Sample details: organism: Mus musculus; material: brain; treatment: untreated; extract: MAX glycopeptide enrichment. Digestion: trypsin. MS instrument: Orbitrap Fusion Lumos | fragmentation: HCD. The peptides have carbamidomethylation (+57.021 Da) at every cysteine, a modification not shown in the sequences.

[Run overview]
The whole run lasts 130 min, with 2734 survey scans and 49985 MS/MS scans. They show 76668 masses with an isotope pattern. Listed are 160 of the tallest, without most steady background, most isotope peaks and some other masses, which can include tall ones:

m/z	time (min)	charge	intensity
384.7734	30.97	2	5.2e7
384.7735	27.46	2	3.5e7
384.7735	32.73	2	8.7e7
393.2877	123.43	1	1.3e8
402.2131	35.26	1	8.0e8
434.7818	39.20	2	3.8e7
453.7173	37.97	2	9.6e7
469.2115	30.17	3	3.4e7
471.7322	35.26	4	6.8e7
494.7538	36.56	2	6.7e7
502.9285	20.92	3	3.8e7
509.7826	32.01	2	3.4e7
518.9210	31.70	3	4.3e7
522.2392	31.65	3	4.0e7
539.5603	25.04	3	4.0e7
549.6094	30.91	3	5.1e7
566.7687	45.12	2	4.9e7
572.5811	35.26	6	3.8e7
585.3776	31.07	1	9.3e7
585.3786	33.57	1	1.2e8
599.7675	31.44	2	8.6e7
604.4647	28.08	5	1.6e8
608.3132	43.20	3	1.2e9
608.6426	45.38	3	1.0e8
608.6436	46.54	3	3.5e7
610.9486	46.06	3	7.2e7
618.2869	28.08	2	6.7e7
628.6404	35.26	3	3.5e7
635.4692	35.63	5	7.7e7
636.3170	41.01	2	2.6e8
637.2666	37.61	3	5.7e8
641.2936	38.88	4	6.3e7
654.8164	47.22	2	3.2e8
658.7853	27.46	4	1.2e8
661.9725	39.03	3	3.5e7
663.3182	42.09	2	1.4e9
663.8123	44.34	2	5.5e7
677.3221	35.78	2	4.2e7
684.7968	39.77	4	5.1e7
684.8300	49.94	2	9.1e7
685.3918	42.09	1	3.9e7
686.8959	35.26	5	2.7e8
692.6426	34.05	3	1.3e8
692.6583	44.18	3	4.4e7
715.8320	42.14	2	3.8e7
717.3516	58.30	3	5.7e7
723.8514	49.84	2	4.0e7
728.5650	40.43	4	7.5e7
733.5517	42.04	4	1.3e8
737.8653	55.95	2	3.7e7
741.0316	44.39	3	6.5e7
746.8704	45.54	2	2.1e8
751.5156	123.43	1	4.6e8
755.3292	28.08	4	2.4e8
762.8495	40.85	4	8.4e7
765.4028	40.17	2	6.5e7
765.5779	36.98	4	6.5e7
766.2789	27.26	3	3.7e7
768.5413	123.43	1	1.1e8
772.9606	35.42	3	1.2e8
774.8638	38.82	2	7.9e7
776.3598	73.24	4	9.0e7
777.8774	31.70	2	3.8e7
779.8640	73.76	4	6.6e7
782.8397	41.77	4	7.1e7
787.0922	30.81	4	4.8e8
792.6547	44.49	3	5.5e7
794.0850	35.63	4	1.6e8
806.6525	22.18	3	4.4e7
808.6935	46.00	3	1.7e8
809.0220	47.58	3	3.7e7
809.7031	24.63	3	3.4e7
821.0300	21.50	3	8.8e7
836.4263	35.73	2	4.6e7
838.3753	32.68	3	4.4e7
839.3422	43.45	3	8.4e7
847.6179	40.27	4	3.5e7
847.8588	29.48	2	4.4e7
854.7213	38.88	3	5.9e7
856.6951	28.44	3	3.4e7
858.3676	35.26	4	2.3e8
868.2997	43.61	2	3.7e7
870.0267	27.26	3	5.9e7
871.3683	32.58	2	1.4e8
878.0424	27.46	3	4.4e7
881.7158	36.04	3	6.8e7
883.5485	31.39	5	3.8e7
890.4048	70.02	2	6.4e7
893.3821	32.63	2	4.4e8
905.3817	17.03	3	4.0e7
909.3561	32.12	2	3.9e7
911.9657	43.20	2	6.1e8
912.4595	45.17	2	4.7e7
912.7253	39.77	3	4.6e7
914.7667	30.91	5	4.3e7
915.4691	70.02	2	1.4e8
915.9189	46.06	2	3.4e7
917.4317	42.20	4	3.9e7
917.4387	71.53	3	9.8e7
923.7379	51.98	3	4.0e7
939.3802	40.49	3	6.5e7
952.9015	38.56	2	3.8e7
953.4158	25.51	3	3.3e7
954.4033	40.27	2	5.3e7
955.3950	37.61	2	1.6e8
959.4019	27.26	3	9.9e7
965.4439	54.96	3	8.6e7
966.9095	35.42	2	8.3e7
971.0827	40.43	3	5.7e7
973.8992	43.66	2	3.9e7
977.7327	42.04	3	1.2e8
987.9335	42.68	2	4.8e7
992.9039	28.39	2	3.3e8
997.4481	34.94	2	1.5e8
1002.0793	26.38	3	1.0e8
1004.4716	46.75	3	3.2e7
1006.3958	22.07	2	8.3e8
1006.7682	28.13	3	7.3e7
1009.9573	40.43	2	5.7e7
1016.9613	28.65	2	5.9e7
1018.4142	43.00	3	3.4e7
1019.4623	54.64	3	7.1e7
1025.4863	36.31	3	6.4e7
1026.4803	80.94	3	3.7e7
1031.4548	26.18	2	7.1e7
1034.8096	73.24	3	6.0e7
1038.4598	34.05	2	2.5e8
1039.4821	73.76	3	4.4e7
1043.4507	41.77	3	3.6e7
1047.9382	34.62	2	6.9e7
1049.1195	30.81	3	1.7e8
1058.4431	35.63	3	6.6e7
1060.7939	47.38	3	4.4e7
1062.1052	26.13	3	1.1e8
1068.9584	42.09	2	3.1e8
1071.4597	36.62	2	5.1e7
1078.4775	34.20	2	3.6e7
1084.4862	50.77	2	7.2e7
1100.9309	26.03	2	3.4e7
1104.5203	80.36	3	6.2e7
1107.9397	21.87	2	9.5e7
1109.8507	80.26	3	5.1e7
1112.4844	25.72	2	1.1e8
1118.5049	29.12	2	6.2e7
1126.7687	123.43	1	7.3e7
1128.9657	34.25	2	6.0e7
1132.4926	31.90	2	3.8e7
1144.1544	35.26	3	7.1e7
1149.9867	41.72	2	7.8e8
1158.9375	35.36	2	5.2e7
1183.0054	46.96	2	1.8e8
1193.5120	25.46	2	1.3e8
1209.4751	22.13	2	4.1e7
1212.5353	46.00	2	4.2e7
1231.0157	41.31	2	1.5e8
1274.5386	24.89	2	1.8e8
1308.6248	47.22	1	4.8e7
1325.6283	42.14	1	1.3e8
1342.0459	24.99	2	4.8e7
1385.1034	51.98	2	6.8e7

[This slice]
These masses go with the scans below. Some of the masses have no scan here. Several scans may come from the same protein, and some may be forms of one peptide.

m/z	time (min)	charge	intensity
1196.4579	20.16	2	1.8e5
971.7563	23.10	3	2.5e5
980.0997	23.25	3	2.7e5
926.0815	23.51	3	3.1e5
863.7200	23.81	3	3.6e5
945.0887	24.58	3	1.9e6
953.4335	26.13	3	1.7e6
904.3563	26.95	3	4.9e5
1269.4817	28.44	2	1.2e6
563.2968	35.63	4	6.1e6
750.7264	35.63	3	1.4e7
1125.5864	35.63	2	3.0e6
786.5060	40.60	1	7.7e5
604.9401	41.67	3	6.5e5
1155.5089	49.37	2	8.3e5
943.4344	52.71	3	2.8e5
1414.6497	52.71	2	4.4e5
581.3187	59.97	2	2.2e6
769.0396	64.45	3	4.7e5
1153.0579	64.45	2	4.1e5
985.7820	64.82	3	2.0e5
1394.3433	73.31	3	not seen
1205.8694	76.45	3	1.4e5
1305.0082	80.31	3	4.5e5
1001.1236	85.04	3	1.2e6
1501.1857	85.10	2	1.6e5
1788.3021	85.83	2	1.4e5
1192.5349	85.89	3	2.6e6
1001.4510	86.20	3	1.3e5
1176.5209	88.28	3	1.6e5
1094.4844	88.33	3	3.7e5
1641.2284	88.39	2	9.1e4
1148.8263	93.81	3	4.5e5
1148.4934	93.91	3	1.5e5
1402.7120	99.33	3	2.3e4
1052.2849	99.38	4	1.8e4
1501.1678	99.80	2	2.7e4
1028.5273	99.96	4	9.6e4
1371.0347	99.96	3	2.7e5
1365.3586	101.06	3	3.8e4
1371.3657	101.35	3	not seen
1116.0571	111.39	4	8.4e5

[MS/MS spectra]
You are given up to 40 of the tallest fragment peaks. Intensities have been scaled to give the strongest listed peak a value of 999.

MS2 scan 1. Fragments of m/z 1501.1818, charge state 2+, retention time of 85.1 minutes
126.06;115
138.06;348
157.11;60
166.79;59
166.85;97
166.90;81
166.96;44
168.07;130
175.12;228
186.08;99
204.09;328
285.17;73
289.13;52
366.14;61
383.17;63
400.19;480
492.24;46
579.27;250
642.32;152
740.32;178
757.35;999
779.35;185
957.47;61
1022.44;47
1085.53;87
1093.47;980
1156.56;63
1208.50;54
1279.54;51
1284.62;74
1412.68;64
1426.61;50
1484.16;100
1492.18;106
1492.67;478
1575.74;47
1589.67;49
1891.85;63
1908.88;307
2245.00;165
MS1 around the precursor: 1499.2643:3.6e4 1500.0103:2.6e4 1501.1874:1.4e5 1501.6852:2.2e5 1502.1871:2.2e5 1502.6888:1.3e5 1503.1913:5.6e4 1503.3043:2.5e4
First choice: RQDLEDSLQAQQYFADANEAESWMR
Confidence in the match: 0.99
Explained peaks:
157.11: y1-H2O
175.12: y1
285.17: b2
289.13: y2-NH3
383.17: b3-NH3
400.19: b3
492.24: y3
579.27: y4
642.32: b5
740.32: b6-NH3
757.35: b6
779.35: y6
957.47: b8
1022.44: y8
1085.53: b9
1093.47: y9
1156.56: b10
1208.50: y10
1279.54: y11
1284.62: b11
1412.68: b12
1426.61: y12
1492.18: precursor-H2O++
1492.67: precursor-NH3++
1575.74: b13
1589.67: y13
1891.85: b16-NH3
1908.88: b16
2245.00: y19

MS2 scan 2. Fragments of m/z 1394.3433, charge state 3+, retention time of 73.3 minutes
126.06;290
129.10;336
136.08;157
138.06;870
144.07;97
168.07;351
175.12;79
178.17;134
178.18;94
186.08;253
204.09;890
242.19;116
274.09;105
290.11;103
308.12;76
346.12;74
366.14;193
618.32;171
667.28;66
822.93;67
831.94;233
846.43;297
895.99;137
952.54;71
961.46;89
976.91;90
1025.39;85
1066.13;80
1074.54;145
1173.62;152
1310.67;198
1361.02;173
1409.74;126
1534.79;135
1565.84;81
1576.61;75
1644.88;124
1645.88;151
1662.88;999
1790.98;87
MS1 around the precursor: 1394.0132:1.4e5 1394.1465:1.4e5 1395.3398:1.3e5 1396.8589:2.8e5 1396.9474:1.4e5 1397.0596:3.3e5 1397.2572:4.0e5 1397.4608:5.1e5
First choice: no peptide assigned

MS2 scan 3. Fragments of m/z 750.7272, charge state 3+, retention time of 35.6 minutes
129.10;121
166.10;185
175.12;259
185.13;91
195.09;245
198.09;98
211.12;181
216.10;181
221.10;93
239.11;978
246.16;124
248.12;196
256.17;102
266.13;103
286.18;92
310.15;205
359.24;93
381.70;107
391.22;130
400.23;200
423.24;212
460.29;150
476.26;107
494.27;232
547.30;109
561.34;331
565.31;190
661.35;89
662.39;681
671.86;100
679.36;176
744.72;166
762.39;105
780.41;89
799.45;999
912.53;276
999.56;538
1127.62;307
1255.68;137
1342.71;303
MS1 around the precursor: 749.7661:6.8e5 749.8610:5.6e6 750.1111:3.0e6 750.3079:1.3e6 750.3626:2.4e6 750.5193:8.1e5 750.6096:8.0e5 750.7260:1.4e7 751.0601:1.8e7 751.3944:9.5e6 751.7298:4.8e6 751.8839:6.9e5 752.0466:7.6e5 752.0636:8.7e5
First choice: HTALAANTQSQQSIHTTTLAR
Confidence in the match: 0.99
Explained peaks:
175.12: y1
185.13: int. AL
198.09: int. NT-H2O
211.12: a2
216.10: int. NT
221.10: b2-H2O
239.11: b2
246.16: y2
256.17: int. ALA
286.18: int. TAL
310.15: b3
359.24: y3
381.70: b8-H2O++
391.22: y7-H2O++
400.23: y7++
423.24: b4
460.29: y4
476.26: b5-H2O
494.27: b5
547.30: b6-H2O
561.34: y5
565.31: b6
661.35: b7-H2O
662.39: y6
671.86: y12++
679.36: b7
744.72: precursor-H2O+++
762.39: b8-H2O
780.41: b8
799.45: y7
912.53: y8
999.56: y9
1127.62: y10
1255.68: y11
1342.71: y12

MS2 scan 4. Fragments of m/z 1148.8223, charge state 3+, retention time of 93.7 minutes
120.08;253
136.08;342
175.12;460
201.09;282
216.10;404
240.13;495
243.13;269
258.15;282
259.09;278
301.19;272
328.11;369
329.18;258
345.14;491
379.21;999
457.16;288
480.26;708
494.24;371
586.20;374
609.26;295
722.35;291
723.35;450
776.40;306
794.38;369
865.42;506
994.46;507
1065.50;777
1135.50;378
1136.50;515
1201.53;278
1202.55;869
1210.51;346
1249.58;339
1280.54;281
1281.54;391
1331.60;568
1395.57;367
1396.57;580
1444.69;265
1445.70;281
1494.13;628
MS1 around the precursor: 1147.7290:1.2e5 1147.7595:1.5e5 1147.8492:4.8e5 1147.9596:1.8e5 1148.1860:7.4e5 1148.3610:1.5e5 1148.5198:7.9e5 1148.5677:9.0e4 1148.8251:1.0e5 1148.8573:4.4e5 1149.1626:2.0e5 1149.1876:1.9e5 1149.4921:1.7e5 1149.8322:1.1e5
First choice: LSGAEPDDEEYQ(+0.98)EFEEMLEHAEAAQDFASR
Confidence in the match: 0.75
Explained peaks:
120.08: immonium F
136.08: immonium Y
175.12: y1
201.09: int. AE
216.10: int. SGA
240.13: b3-H2O
243.13: int. LE
258.15: b3
259.09: int. EE
301.19: a4
328.11: int. PDD
329.18: b4
345.14: int. SGAE
457.16: int. EPDD
480.26: y4
586.20: int. PDDEE
723.35: y6
794.38: y7
865.42: y8
994.46: y9
1065.50: y10
1201.53: y20++
1202.55: y11
1331.60: y12
1444.69: y13
1445.70: y13 isotope
1494.13: y25++

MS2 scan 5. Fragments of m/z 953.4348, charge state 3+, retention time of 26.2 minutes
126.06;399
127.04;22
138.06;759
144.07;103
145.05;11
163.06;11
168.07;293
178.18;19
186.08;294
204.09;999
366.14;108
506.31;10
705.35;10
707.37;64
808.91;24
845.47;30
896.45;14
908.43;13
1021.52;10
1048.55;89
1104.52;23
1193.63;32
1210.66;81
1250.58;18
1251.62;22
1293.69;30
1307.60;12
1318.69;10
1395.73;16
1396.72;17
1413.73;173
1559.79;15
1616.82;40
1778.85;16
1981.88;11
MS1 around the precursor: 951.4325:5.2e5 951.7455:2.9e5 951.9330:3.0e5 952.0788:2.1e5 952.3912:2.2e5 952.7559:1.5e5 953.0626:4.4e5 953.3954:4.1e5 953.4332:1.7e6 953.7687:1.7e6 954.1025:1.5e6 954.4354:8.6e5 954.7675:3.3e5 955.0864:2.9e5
First choice: unidentified

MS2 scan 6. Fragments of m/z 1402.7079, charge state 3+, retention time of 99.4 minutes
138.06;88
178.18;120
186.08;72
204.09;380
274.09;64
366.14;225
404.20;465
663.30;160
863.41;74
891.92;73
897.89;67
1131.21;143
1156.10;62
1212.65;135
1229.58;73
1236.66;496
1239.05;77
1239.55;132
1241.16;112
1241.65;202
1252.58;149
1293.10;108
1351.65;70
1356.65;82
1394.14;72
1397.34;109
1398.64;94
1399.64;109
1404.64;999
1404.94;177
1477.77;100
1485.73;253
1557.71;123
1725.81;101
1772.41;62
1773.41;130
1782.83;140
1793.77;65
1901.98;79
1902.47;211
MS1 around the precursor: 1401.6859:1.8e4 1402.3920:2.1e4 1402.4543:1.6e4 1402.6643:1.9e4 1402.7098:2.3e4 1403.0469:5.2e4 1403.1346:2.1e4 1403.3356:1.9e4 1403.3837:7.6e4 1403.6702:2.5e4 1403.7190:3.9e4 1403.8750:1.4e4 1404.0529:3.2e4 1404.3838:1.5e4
First choice: LGPTHFLEEVLPPSSVTTIYELGPNYVGSFQAVCVPCK
Confidence in the match: 0.60
Explained peaks:
404.20: y3
663.30: y5
863.41: y15++
891.92: y16++
1156.10: b21++
1212.65: b22++
1236.66: b11
1241.16: b23++
1241.65: b23++ isotope
1252.58: y11
1351.65: y12
1477.77: b27++
1485.73: y27++
1725.81: y15
1772.41: b33++
1782.83: y16
1901.98: b35++
1902.47: b35++ isotope

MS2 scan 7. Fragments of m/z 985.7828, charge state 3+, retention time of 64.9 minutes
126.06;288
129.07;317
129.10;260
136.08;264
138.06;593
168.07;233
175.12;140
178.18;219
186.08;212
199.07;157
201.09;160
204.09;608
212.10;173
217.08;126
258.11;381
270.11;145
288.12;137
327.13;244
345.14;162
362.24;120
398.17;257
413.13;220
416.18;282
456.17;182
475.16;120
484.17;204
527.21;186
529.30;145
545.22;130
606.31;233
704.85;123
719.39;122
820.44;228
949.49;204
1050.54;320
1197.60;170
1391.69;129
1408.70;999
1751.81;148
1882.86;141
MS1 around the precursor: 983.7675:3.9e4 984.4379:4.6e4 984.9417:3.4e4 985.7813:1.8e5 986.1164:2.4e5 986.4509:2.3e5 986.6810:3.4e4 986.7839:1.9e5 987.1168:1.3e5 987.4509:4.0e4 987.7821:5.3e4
First choice: GAESAESADAAIMNNDPNFTETIDESKK
Confidence in the match: 0.99
Explained peaks:
129.07: b2
129.10: y1-H2O
199.07: int. ES-H2O
201.09: int. AE
212.10: int. PN
217.08: int. ES
258.11: b3
270.11: int. AES-H2O
288.12: int. AES
327.13: b4-H2O
345.14: b4
362.24: y3
398.17: b5-H2O
416.18: b5
475.16: int. MNND
527.21: b6-H2O
545.22: b6
606.31: y5
704.85: y12++
719.39: y6
820.44: y7
949.49: y8
1050.54: y9
1197.60: y10
1408.70: y12
1751.81: y15
1882.86: y16

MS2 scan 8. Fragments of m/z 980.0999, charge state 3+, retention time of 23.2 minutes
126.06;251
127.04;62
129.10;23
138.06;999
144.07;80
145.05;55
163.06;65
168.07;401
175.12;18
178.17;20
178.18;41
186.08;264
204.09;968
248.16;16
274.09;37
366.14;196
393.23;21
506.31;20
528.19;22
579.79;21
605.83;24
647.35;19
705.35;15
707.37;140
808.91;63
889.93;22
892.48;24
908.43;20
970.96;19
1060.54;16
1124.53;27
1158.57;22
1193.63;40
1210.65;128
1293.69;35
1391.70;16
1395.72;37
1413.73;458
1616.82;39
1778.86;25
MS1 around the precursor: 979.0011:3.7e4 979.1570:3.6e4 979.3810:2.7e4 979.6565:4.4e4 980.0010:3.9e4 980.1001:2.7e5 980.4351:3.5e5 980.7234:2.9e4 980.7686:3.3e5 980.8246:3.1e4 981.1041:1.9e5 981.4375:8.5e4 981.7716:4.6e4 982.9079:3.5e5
First choice: VGVHINNTQTK carrying about 1728 Da of N-glycan of unsettled composition
Confidence in the match: 0.90
Explained peaks:
129.10: a2
138.06: ox HexNAc fragment
144.07: ox HexNAc fragment
168.07: ox HexNAc-2H2O
186.08: ox HexNAc-H2O
204.09: ox HexNAc
248.16: y2
366.14: ox HexHexNAc
393.23: b4
506.31: b5
528.19: ox Hex2HexNAc
605.83: Y0++
705.35: y6
707.37: Y1++
808.91: Y2++
889.93: Y3++
970.96: Y4++
1210.65: Y0
1413.73: Y1
1616.82: Y2
1778.86: Y3

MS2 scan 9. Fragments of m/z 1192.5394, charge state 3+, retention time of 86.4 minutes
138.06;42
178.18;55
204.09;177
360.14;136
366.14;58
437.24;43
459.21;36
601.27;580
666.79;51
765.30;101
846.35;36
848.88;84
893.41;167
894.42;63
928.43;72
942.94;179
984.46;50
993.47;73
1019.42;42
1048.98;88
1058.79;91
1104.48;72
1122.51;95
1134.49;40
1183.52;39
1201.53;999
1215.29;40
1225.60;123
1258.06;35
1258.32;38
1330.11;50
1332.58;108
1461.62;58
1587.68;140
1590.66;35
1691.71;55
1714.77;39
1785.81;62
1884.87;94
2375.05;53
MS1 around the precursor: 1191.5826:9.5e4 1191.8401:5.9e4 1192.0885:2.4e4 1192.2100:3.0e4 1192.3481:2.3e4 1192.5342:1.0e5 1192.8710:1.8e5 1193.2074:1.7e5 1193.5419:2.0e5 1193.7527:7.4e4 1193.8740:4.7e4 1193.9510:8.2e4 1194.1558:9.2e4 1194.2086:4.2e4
First choice: LGLGIDEDDPTVDDTSAAVTEEMPPLEGDDDTSR
Confidence in the match: 0.90
Explained peaks:
360.14: int. TEE
437.24: int. PPLE
459.21: int. VTEE
601.27: y11++
666.79: y12++
765.30: y7
846.35: y15++
928.43: b9
1104.48: y10
1183.52: y11-H2O
1201.53: y11
1225.60: b12
1332.58: y12
1461.62: y13
1590.66: y14
1691.71: y15
1714.77: b17
1785.81: b18
1884.87: b19
2375.05: b23

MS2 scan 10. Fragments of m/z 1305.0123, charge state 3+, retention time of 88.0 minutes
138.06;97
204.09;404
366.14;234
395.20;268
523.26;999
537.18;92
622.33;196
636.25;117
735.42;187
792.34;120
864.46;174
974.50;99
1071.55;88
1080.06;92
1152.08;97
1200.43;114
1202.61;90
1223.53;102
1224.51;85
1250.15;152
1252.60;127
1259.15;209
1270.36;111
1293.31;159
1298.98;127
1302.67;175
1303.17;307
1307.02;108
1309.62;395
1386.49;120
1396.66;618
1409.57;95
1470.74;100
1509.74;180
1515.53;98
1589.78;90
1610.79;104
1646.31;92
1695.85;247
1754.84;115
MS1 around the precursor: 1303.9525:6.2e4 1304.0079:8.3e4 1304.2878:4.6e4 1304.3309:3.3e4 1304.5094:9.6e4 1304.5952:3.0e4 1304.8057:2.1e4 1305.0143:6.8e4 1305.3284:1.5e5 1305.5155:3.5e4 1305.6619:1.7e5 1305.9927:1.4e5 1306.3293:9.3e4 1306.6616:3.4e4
First choice: TRCAVVACAVVWIISLVAVIPMT(+79.97)FLITSTNRTNR
Confidence in the match: 0.45
Explained peaks:
523.26: y9-NH3++

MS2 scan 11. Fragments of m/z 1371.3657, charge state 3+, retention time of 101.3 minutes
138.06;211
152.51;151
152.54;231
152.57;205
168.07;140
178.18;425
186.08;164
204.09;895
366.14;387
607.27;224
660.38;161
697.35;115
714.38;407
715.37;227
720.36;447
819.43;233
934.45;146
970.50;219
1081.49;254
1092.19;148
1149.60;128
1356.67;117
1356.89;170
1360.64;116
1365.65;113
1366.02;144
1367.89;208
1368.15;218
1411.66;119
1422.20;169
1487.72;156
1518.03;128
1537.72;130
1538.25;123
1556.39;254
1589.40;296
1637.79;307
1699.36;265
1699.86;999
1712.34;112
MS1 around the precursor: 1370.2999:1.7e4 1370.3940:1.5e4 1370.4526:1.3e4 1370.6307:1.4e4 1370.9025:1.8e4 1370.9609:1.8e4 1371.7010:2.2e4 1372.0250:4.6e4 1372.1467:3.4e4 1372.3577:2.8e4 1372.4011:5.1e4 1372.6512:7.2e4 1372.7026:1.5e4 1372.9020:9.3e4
First choice: NGSITQIPILTMPN(+0.98)DDITHPIPDLTGYITEGQIYVDR
Confidence in the match: 0.30
Lower-ranked matches: NGSITQIPILTMPNDDITHPIPDLTGYITEGQIYVDR(+0.98) (prob. 0.10)
Localization is not certain.
Explained peaks under the best match:
697.35: b7-NH3
714.38: b7
1356.67: y11
1422.20: y25++
1487.72: y26++
1538.25: y27++
1699.86: y30++

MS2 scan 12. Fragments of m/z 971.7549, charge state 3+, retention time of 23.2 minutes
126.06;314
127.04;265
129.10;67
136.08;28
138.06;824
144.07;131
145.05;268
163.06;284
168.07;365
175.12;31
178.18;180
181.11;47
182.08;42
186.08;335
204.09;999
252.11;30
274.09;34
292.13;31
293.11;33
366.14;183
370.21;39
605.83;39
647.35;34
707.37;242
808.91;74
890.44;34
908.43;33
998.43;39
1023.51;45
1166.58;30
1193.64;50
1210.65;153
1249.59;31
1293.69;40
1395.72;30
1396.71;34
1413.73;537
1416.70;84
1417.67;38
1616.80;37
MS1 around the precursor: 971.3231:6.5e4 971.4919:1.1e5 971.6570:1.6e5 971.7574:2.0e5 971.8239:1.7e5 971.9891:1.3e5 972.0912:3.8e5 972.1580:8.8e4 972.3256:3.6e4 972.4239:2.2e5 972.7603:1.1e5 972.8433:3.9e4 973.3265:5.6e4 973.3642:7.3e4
First choice: no confident match

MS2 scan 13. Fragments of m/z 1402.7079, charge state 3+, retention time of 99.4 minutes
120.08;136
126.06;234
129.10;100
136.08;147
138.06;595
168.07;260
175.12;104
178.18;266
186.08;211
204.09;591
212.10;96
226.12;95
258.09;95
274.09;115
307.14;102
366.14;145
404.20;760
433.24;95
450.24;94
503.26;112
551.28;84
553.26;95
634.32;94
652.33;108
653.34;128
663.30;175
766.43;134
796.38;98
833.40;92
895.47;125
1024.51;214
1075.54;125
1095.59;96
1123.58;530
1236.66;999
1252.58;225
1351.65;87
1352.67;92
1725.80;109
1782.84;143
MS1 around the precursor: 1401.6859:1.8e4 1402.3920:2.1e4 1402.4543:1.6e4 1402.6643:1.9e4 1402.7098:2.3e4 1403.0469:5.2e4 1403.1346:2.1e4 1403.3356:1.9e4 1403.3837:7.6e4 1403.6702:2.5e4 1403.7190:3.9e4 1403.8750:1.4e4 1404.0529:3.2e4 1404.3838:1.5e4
First choice: LGPTHFLEEVLPPSSVTTIYELGPNYVGSFQAVCVPCK
Confidence in the match: 0.90
Explained peaks:
120.08: immonium F
129.10: y1-H2O
136.08: immonium Y
212.10: int. PN
258.09: int. PC
307.14: y2
404.20: y3
503.26: y4
653.34: b6
663.30: y5
766.43: b7
833.40: y7
895.47: b8
1024.51: b9
1095.59: a10
1123.58: b10
1236.66: b11
1252.58: y11
1351.65: y12
1725.80: y15
1782.84: y16

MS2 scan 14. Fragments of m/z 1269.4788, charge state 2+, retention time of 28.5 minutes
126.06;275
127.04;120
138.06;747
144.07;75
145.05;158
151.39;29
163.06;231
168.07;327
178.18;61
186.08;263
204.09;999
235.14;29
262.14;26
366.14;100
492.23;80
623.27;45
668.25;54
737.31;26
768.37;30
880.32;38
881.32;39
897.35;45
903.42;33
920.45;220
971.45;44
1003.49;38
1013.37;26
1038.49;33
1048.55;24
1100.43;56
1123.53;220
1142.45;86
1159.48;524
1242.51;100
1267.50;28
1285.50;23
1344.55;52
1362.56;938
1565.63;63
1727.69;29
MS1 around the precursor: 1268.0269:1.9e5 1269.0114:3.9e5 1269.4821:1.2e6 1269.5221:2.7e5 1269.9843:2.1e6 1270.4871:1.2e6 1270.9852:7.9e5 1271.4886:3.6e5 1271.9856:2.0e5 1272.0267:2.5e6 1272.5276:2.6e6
First choice: VYCN(+1378.48)MTEDK
Confidence in the match: 0.90
Explained peaks:
138.06: ox HexNAc fragment
144.07: ox HexNAc fragment
168.07: ox HexNAc-2H2O
186.08: ox HexNAc-H2O
204.09: ox HexNAc
235.14: a2
262.14: y2
366.14: ox HexHexNAc
492.23: y4
623.27: y5
668.25: b5
737.31: y6
881.32: b7-NH3
897.35: y7
1013.37: b8
1159.48: Y0
1362.56: Y1
1565.63: Y2
1727.69: Y3

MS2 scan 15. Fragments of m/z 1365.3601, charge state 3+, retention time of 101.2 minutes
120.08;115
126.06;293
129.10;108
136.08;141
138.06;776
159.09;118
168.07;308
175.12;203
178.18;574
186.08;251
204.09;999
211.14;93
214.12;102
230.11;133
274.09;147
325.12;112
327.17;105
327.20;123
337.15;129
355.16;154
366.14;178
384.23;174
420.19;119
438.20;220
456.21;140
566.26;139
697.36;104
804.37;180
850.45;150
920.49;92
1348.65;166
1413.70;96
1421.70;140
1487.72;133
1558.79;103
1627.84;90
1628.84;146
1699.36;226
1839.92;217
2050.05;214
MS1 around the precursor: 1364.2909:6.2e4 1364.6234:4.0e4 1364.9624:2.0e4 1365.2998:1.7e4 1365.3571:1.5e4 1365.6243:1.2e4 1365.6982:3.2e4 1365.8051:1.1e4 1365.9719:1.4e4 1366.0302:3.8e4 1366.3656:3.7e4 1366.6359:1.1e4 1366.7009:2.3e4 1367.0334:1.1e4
First choice: N(-17.03)GSITQIPILTMPNDDITHPIPDLTGYITEGQIYVDR
Confidence in the match: 0.35
Explained peaks:
136.08: immonium Y
175.12: y1
327.17: a4
337.15: b4-H2O
355.16: b4
438.20: b5-H2O
456.21: b5
566.26: b6-H2O
697.36: b7
850.45: y7
1413.70: y12
1421.70: y25++
1627.84: y14
1628.84: y14 isotope
1699.36: y30++
1839.92: y16
2050.05: y18

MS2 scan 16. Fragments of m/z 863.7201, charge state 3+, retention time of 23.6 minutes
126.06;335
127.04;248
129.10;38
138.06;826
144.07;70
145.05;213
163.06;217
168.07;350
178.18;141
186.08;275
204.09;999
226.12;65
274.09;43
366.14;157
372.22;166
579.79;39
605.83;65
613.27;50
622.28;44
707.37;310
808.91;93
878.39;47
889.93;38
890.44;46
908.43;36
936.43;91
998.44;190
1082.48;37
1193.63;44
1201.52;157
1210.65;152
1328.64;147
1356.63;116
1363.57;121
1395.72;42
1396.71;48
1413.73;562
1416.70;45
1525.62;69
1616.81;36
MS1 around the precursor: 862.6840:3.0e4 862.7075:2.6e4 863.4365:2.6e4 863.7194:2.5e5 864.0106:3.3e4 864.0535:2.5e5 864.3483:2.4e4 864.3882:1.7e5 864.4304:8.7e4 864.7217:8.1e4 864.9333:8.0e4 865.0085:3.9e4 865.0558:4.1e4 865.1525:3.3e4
First choice: unidentified

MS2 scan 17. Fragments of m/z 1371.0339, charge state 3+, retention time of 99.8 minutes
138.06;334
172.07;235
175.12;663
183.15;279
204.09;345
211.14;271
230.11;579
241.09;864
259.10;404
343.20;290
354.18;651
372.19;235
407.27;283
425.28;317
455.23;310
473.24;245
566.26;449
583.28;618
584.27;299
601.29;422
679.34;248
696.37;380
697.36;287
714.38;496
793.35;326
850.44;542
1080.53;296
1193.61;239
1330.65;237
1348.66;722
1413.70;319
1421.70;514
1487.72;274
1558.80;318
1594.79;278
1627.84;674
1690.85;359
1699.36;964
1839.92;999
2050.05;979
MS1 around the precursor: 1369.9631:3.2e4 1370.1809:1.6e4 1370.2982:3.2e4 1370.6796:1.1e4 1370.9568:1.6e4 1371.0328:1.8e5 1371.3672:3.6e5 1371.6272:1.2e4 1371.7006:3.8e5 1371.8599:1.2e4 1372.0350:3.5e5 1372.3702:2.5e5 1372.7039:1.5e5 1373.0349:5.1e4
First choice: NGSITQIPILTMPNDDITHPIPDLTGYITEGQIYVDR
Confidence in the match: 0.90
Explained peaks:
172.07: b2
175.12: y1
183.15: int. IP-CO
211.14: int. IP
230.11: int. TQ
241.09: b3-H2O
259.10: b3
343.20: int. ITQ
354.18: b4-H2O
372.19: b4
425.28: int. PILT
455.23: b5-H2O
473.24: b5
583.28: b6-H2O
584.27: b6-NH3
601.29: b6
696.37: b7-H2O
697.36: b7-NH3
714.38: b7
850.44: y7
1080.53: y9
1193.61: y10
1413.70: y12
1421.70: y25++
1627.84: y14
1690.85: y30-NH3++
1699.36: y30++
1839.92: y16
2050.05: y18

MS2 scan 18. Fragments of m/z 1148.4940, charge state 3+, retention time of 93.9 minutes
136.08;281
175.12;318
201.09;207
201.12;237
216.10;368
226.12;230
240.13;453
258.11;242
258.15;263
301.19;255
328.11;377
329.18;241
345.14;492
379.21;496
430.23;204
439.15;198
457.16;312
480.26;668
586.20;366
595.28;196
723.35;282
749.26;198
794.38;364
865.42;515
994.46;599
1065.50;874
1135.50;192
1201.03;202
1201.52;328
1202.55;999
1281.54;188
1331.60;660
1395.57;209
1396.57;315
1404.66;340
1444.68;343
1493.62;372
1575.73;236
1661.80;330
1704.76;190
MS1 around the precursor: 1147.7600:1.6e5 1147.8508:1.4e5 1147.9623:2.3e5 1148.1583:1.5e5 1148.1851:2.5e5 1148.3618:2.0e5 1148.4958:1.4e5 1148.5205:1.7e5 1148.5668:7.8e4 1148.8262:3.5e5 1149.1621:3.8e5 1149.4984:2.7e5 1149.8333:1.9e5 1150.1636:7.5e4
First choice: LSGAEPDDEEYQEFEEMLEHAEAAQDFASR
Confidence in the match: 0.99
Explained peaks:
136.08: immonium Y
175.12: y1
201.09: int. AE
201.12: b2
216.10: int. SGA
240.13: b3-H2O
258.11: int. QE
258.15: b3
301.19: a4
328.11: int. PDD
329.18: b4
345.14: int. SGAE
457.16: int. EPDD
480.26: y4
586.20: int. PDDEE
595.28: y5
723.35: y6
749.26: int. PDDEEY
794.38: y7
865.42: y8
994.46: y9
1065.50: y10
1201.03: y20++
1201.52: y20++ isotope
1202.55: y11
1331.60: y12
1444.68: y13
1493.62: y25++
1575.73: y14
1704.76: y15

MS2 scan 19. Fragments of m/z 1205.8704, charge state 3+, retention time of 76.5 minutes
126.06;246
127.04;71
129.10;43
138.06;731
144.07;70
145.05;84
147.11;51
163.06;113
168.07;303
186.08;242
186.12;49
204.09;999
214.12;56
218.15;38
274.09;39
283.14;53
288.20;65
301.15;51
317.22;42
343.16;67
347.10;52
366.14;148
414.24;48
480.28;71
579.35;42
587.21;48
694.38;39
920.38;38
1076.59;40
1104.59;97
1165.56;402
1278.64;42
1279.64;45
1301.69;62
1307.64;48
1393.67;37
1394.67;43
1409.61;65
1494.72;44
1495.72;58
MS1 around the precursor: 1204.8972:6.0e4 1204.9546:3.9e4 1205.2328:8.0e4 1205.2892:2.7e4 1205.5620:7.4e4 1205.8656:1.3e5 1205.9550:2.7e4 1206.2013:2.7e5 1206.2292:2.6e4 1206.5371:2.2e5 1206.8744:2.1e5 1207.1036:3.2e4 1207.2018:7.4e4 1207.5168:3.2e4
First choice: none found

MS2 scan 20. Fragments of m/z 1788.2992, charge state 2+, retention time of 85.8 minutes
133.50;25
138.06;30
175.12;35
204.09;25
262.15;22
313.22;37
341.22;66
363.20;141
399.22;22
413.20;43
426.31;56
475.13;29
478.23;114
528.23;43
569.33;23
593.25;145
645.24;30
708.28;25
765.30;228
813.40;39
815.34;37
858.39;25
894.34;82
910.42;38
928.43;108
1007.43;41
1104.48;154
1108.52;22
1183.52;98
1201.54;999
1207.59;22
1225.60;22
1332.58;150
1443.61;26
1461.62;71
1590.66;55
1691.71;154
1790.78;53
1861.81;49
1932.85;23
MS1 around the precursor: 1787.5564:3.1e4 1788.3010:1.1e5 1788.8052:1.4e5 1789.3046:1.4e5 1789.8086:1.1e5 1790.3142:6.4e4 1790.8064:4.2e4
Same neutral mass as scan 9, in a different charge state. Recurring here: scan 9's b12, y7, y10, y11, y12, y13, y14 and y15.
First choice: LGLGIDEDDPTVDDTSAAVTEEMPPLEGDDDTSR
Confidence in the match: 0.99
Explained peaks:
175.12: y1
262.15: y2
313.22: a4
341.22: b4
363.20: y3
399.22: int. LGID
413.20: int. DPTV
475.13: int. DEDD
478.23: y4
528.23: int. PTVDD
569.33: b6
593.25: y5
708.28: y6
765.30: y7
813.40: b8
894.34: y8
910.42: b9-H2O
928.43: b9
1007.43: y9
1104.48: y10
1108.52: b11-H2O
1183.52: y11-H2O
1201.54: y11
1207.59: b12-H2O
1225.60: b12
1332.58: y12
1443.61: y13-H2O
1461.62: y13
1590.66: y14
1691.71: y15
1790.78: y16
1861.81: y17
1932.85: y18

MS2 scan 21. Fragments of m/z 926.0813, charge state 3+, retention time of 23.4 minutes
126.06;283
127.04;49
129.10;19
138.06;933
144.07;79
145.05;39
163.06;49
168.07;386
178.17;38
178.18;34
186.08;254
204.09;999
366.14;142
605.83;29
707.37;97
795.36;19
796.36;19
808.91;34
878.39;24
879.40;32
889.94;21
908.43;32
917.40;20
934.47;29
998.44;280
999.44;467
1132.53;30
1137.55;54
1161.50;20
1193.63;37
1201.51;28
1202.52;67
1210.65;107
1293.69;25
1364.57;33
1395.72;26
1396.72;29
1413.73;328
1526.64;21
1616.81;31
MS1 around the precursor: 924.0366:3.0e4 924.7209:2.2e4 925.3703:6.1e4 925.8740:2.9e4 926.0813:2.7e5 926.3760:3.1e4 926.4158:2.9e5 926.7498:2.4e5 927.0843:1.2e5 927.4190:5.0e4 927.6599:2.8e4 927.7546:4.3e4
First choice: unidentified

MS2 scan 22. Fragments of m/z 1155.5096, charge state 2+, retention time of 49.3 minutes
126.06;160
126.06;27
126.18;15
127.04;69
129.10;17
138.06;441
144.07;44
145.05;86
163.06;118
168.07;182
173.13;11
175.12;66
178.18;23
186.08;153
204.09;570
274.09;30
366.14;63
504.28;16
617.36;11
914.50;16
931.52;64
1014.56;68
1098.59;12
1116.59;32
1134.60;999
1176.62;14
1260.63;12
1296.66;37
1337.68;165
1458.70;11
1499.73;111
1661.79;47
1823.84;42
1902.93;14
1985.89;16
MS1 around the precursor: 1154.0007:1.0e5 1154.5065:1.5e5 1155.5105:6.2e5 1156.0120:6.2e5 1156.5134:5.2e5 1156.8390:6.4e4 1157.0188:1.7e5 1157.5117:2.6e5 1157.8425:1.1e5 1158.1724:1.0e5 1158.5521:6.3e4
First choice: SIN(+1378.48)LTLDR
Confidence in the match: 0.90
Explained peaks:
138.06: ox HexNAc fragment
144.07: ox HexNAc fragment
168.07: ox HexNAc-2H2O
173.13: a2
175.12: y1
186.08: ox HexNAc-H2O
204.09: ox HexNAc
366.14: ox HexHexNAc
504.28: y4
617.36: y5
931.52: Y0
1134.60: Y1
1337.68: Y2
1499.73: Y3
1661.79: Y4
1823.84: Y5

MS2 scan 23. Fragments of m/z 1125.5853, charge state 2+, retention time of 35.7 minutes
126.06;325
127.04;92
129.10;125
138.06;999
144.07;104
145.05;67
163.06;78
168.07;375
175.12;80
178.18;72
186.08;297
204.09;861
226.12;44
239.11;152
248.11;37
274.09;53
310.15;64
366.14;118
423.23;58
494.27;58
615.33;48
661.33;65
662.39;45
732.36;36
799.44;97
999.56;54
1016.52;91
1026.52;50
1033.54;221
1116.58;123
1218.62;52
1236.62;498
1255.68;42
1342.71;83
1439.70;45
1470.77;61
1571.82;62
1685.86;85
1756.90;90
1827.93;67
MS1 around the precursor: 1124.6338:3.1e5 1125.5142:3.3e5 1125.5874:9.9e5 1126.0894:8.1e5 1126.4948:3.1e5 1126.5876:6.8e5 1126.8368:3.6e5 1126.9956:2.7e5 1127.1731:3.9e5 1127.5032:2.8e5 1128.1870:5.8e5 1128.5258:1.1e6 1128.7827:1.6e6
The same neutral mass as scan 3, in a different charge state and at about the same time. Shared peaks include scan 3's b4, b5, y1, y6, y7, y9, y11 and y12.
First choice: HTALAANTQSQQSIHTTTLAR
Confidence in the match: 0.99
Explained peaks:
175.12: y1
239.11: b2
310.15: b3
423.23: b4
494.27: b5
662.39: y6
799.44: y7
999.56: y9
1116.58: precursor-H2O++
1255.68: y11
1342.71: y12
1470.77: y13
1571.82: y14
1685.86: y15
1756.90: y16
1827.93: y17

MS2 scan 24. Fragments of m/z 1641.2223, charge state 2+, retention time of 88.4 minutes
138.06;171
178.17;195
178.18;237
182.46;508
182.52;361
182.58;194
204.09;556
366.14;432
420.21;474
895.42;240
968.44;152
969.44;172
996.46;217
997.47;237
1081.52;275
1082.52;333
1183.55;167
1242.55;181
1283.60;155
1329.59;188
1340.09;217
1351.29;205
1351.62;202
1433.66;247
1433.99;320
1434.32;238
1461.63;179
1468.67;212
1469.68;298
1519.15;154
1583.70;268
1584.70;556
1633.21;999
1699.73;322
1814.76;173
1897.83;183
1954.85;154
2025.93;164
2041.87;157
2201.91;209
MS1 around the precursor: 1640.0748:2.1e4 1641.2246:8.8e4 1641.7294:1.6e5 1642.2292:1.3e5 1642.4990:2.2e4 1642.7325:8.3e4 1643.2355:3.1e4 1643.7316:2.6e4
First choice: VFDAGDYSLLCSGPSEN(+0.98)GQTWTGGDFVSADK
Confidence in the match: 0.85
Explained peaks:
420.21: y4
895.42: y9
968.44: b9
969.44: b9 isotope
996.46: y10
997.47: y10 isotope
1081.52: b10
1082.52: b10 isotope
1283.60: y12
1468.67: y14
1469.68: y14 isotope
1583.70: y15

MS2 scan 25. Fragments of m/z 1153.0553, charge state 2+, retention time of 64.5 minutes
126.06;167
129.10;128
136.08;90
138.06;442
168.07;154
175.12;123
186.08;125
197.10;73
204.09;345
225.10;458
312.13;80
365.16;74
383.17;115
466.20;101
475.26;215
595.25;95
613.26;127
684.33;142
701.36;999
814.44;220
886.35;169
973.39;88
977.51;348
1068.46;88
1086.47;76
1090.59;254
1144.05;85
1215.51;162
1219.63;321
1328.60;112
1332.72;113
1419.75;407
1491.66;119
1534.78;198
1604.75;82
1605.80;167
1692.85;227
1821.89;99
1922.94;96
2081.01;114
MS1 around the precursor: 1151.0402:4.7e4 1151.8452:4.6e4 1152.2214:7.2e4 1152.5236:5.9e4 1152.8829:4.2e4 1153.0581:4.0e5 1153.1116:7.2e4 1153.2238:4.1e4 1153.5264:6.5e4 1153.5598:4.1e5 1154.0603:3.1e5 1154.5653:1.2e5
First choice: HSSATESADSIEIYIPEAQTR
Confidence in the match: 0.99
Explained peaks:
136.08: immonium Y
175.12: y1
197.10: a2
225.10: b2
312.13: b3
365.16: b4-H2O
383.17: b4
466.20: b5-H2O
475.26: y4
595.25: b6-H2O
613.26: b6
684.33: y6-NH3
701.36: y6
814.44: y7
886.35: b9
973.39: b10
977.51: y8
1068.46: b11-H2O
1086.47: b11
1090.59: y9
1144.05: precursor-H2O++
1215.51: b12
1219.63: y10
1328.60: b13
1332.72: y11
1419.75: y12
1491.66: b14
1534.78: y13
1604.75: b15
1605.80: y14
1692.85: y15
1821.89: y16
1922.94: y17
2081.01: y19

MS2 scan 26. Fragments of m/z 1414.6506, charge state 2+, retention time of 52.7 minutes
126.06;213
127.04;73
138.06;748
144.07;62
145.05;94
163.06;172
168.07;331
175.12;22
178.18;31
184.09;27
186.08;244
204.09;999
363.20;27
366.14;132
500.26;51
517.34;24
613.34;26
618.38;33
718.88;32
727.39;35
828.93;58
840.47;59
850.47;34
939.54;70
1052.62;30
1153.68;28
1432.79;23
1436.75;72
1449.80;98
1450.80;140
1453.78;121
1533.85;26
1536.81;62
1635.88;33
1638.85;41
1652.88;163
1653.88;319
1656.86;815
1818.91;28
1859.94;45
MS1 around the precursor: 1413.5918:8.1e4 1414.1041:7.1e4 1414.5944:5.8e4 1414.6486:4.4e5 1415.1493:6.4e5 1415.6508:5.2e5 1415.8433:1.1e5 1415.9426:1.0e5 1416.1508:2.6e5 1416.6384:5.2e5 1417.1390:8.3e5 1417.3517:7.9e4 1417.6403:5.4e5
First choice: LAVTNTTMTGTVLK with an N-glycan of about 1378 Da, composition not settled
Confidence in the match: 0.90
Explained peaks:
138.06: ox HexNAc fragment
144.07: ox HexNAc fragment
168.07: ox HexNAc-2H2O
186.08: ox HexNAc-H2O
204.09: ox HexNAc
366.14: ox HexHexNAc
517.34: y5
618.38: y6
850.47: y8
1449.80: Y0
1450.80: Y0 isotope
1652.88: Y1
1653.88: Y1 isotope

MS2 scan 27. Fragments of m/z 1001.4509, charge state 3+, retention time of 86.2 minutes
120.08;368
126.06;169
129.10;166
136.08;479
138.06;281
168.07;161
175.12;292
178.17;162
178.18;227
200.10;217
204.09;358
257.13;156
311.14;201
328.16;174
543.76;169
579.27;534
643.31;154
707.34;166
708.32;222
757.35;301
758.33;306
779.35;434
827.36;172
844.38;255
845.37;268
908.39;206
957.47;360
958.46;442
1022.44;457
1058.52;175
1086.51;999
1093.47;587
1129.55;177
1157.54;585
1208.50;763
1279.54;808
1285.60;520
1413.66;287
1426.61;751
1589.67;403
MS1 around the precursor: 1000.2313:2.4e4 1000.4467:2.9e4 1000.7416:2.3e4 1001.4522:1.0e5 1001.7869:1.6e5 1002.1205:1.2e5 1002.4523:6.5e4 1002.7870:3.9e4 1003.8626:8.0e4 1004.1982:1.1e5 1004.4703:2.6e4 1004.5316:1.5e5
Compared with scan 1, this peptide measures about 0.98 Da heavier. Recurring here: that scan's y4, y6, y8, y9, y10, y11, y12 and y13. Moved by the same mass: that scan's b5 to 643.31, b6 to 758.33, b8 to 958.46, b9 to 1086.51, b10 to 1157.54.
First choice: RQ(+0.98)DLEDSLQAQQYFADANEAESWMR
Confidence in the match: 0.50
Lower-ranked matches: RQDLEDSLQ(+0.98)AQQYFADANEAESWMR (prob. 0.45)
Localization is not certain.
Explained peaks under the best match:
120.08: immonium F
136.08: immonium Y
175.12: y1
200.10: int. QA
257.13: int. QQ
328.16: int. QAQ
543.76: b9++
579.27: y4
643.31: b5
707.34: b12++
708.32: y5
758.33: b6
779.35: y6
827.36: b7-H2O
845.37: b7
908.39: y7
958.46: b8
1022.44: y8
1058.52: a9
1086.51: b9
1093.47: y9
1129.55: a10
1157.54: b10
1208.50: y10
1279.54: y11
1285.60: b11
1413.66: b12
1426.61: y12
1589.67: y13

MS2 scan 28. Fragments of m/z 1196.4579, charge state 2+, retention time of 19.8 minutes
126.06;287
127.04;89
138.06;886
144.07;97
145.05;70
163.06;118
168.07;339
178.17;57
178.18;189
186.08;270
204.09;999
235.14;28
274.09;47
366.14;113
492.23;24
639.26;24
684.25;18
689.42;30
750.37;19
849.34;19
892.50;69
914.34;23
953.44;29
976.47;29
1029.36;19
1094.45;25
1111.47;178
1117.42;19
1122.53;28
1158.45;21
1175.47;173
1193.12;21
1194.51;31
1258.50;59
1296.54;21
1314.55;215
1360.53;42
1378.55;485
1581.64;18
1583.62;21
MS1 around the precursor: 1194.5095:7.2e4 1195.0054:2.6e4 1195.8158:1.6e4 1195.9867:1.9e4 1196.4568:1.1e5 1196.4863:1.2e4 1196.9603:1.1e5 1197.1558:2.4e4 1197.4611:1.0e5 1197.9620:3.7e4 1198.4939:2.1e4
First choice: VYCN(+1216.42)M(+15.99)TEDK
Confidence in the match: 0.90
Explained peaks:
138.06: ox HexNAc fragment
144.07: ox HexNAc fragment
168.07: ox HexNAc-2H2O
186.08: ox HexNAc-H2O
204.09: ox HexNAc
235.14: a2
366.14: ox HexHexNAc
492.23: y4
639.26: y5
684.25: b5
849.34: y7-CH4SO
914.34: b7
1029.36: b8
1175.47: Y0
1378.55: Y1
1581.64: Y2

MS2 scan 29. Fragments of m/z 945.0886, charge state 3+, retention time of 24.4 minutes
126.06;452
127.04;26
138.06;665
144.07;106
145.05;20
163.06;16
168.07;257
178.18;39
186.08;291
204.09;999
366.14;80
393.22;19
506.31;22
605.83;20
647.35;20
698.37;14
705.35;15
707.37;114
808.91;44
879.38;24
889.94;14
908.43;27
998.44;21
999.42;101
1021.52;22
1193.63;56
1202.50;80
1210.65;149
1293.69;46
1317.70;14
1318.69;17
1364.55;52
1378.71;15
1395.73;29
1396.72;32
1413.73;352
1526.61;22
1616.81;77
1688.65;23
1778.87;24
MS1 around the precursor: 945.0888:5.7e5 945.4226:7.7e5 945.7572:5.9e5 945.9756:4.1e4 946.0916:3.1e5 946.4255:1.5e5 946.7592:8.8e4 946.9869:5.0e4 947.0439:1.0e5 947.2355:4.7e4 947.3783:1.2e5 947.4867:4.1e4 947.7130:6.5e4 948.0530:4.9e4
First choice: VGVHIN(+1622.58)NTQTK
Confidence in the match: 0.90
Explained peaks:
138.06: ox HexNAc fragment
144.07: ox HexNAc fragment
168.07: ox HexNAc-2H2O
186.08: ox HexNAc-H2O
204.09: ox HexNAc
366.14: ox HexHexNAc
393.22: b4
506.31: b5
605.83: Y0++
705.35: y6
707.37: Y1++
808.91: Y2++
889.94: Y3++
1210.65: Y0
1413.73: Y1
1616.81: Y2
1778.87: Y3

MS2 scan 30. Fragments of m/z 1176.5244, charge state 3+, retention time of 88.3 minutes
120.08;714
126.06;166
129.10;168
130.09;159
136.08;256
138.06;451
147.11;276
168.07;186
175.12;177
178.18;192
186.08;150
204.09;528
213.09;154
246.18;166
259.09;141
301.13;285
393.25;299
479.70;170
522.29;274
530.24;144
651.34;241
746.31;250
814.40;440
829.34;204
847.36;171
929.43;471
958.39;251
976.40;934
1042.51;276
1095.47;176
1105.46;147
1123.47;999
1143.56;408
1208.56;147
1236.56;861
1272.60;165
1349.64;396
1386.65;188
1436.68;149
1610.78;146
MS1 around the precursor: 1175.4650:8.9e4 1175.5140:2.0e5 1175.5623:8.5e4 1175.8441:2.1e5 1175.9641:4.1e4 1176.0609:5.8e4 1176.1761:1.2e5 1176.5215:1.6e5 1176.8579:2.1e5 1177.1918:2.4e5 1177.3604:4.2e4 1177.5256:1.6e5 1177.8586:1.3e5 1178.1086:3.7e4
First choice: HYTQSETEFLLSCAETDENETLDYEEFVK
Confidence in the match: 0.99
Explained peaks:
120.08: immonium F
129.10: y1-H2O
130.09: y1-NH3
136.08: immonium Y
147.11: y1
246.18: y2
259.09: int. EE
301.13: b2
393.25: y3
479.70: b8-H2O++
522.29: y4
530.24: b4
651.34: y5
746.31: b6
814.40: y6
829.34: b7-H2O
847.36: b7
929.43: y7
958.39: b8-H2O
976.40: b8
1042.51: y8
1095.47: a9
1105.46: b9-H2O
1123.47: b9
1143.56: y9
1208.56: a10
1236.56: b10
1272.60: y10
1349.64: b11
1386.65: y11
1436.68: b12

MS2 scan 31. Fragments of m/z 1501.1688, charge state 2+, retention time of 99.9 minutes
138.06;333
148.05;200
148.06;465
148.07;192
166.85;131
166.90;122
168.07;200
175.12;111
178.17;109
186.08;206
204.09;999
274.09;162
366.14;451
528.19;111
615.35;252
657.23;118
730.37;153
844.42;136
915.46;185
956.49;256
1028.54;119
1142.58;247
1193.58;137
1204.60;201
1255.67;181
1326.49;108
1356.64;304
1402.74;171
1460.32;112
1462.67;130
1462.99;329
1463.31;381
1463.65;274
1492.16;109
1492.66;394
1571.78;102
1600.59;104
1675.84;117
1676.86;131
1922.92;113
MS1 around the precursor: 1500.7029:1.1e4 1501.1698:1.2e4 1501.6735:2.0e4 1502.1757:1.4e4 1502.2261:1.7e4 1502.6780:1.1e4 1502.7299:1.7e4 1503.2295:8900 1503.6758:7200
First choice: SDFEEN(+0.98)GSMDNVCLFLNLANDPTIER
Confidence in the match: 0.65
Lower-ranked matches: SDFEENGSMDN(+0.98)VCLFLNLANDPTIER (prob. 0.10)
Localization is not certain.
Explained peaks under the best match:
175.12: y1
615.35: y5
730.37: y6
844.42: y7
915.46: y8
1028.54: y9
1142.58: y10
1255.67: y11
1326.49: b12
1402.74: y12
1492.16: precursor-H2O++
1492.66: precursor-NH3++
1675.84: y14
1676.86: y14 isotope

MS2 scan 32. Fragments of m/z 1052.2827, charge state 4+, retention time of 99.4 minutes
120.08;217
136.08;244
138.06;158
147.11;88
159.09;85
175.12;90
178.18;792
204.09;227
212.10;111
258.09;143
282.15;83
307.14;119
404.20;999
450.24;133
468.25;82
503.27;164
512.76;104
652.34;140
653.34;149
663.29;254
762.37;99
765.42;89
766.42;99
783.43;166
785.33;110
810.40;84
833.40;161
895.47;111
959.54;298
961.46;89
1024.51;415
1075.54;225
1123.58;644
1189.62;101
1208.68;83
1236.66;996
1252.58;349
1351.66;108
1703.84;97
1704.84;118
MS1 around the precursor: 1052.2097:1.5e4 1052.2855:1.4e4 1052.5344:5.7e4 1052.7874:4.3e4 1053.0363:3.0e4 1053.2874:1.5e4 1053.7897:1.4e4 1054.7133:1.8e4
Same neutral mass as scan 13, in a different charge state and at about the same time. The peaks in common include that scan's b11, y2, y3, y4, y5, y7, y11 and y12.
First choice: LGPTHFLEEVLPPSSVTTIYELGPNYVGSFQAVCVPCK
Confidence in the match: 0.90
Explained peaks:
120.08: immonium F
136.08: immonium Y
147.11: y1
212.10: int. PN
258.09: int. PC
282.15: int. PPS
307.14: y2
404.20: y3
468.25: int. PPSSV
503.27: y4
512.76: b9++
653.34: b6
663.29: y5
762.37: y6
766.42: b7
833.40: y7
895.47: b8
961.46: y8
1024.51: b9
1123.58: b10
1236.66: b11
1252.58: y11
1351.66: y12

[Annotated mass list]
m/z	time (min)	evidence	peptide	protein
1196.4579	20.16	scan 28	VYCN(+1216.42)M(+15.99)TEDK	Cntnap2
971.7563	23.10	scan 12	not assigned	-
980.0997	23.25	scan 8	VGVHINNTQTK, glycosylated (about 1728 Da of glycan, composition uncertain)	Cntnap2
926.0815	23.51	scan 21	not assigned	-
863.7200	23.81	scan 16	not assigned	-
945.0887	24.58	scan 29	VGVHIN(+1622.58)NTQTK	Cntnap2
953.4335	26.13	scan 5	not assigned	-
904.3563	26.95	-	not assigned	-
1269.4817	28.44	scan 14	VYCN(+1378.48)MTEDK	Cntnap2
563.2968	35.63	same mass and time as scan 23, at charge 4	HTALAANTQSQQSIHTTTLAR	Wdr7
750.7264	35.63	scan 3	HTALAANTQSQQSIHTTTLAR	Wdr7
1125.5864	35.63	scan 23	HTALAANTQSQQSIHTTTLAR	Wdr7
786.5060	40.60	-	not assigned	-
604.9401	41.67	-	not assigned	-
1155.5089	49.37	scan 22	SIN(+1378.48)LTLDR	Cntnap2
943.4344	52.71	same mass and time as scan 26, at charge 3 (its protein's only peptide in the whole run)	LAVTNTTMTGTVLK, glycosylated (about 1378 Da of glycan, composition uncertain)	Stim1 (rests on one peptide)
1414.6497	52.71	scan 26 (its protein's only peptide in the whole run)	LAVTNTTMTGTVLK with an N-glycan of about 1378 Da, composition not settled	Stim1 (rests on one peptide)
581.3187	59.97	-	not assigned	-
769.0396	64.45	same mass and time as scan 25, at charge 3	HSSATESADSIEIYIPEAQTR	Dlgap3
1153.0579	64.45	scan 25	HSSATESADSIEIYIPEAQTR	Dlgap3
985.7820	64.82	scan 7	GAESAESADAAIMNNDPNFTETIDESKK	Cntnap2
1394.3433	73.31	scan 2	not assigned	-
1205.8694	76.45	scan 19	not assigned	-
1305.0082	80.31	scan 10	TRCAVVACAVVWIISLVAVIPMT(+79.97)FLITSTNRTNR (only a guess)	-
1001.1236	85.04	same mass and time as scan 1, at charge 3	RQDLEDSLQAQQYFADANEAESWMR	Sptan1
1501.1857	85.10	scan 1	RQDLEDSLQAQQYFADANEAESWMR	Sptan1
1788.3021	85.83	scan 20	LGLGIDEDDPTVDDTSAAVTEEMPPLEGDDDTSR	Hsp90aa1
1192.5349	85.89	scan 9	LGLGIDEDDPTVDDTSAAVTEEMPPLEGDDDTSR	Hsp90aa1
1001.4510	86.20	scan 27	RQ(+0.98)DLEDSLQAQQYFADANEAESWMR (site uncertain)	Sptan1
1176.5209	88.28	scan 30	HYTQSETEFLLSCAETDENETLDYEEFVK	Ryr2
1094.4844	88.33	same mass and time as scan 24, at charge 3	VFDAGDYSLLCSGPSEN(+0.98)GQTWTGGDFVSADK	Wdr7
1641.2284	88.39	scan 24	VFDAGDYSLLCSGPSEN(+0.98)GQTWTGGDFVSADK	Wdr7
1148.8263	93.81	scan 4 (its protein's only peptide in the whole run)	LSGAEPDDEEYQ(+0.98)EFEEMLEHAEAAQDFASR (uncertain)	Vmp1, if the peptide is right (rests on one peptide)
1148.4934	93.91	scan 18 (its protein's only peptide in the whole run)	LSGAEPDDEEYQEFEEMLEHAEAAQDFASR	Vmp1 (rests on one peptide)
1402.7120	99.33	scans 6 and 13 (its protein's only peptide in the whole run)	LGPTHFLEEVLPPSSVTTIYELGPNYVGSFQAVCVPCK	Wdfy3 (rests on one peptide)
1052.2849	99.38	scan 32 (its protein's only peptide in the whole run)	LGPTHFLEEVLPPSSVTTIYELGPNYVGSFQAVCVPCK	Wdfy3 (rests on one peptide)
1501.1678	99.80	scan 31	SDFEEN(+0.98)GSMDNVCLFLNLANDPTIER (uncertain)	Atp6v1b2 (or a close relative), if the peptide is right
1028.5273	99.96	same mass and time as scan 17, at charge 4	NGSITQIPILTMPNDDITHPIPDLTGYITEGQIYVDR	Atp6v1b2 (or a close relative)
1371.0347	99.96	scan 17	NGSITQIPILTMPNDDITHPIPDLTGYITEGQIYVDR	Atp6v1b2 (or a close relative)
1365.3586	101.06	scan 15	N(-17.03)GSITQIPILTMPNDDITHPIPDLTGYITEGQIYVDR (only a guess)	Atp6v1b2 (or a close relative), if the peptide is right
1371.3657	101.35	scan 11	NGSITQIPILTMPN(+0.98)DDITHPIPDLTGYITEGQIYVDR (only a guess)	Atp6v1b2 (or a close relative), if the peptide is right
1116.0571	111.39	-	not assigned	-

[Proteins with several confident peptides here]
- Scans 3, 23 and 24: 2 peptides of WD repeat-containing protein 7 (Wdr7, Q920I9). These scans cover residues 240-270 and 1280-1300 of its 1489 residues.
- Scans 7, 8, 14, 22, 28 and 29: 4 peptides of Contactin-associated protein-like 2 (Cntnap2, Q9CPW0). These scans cover residues 287-294, 431-441, 627-635 and 1301-1328 of its 1332 residues.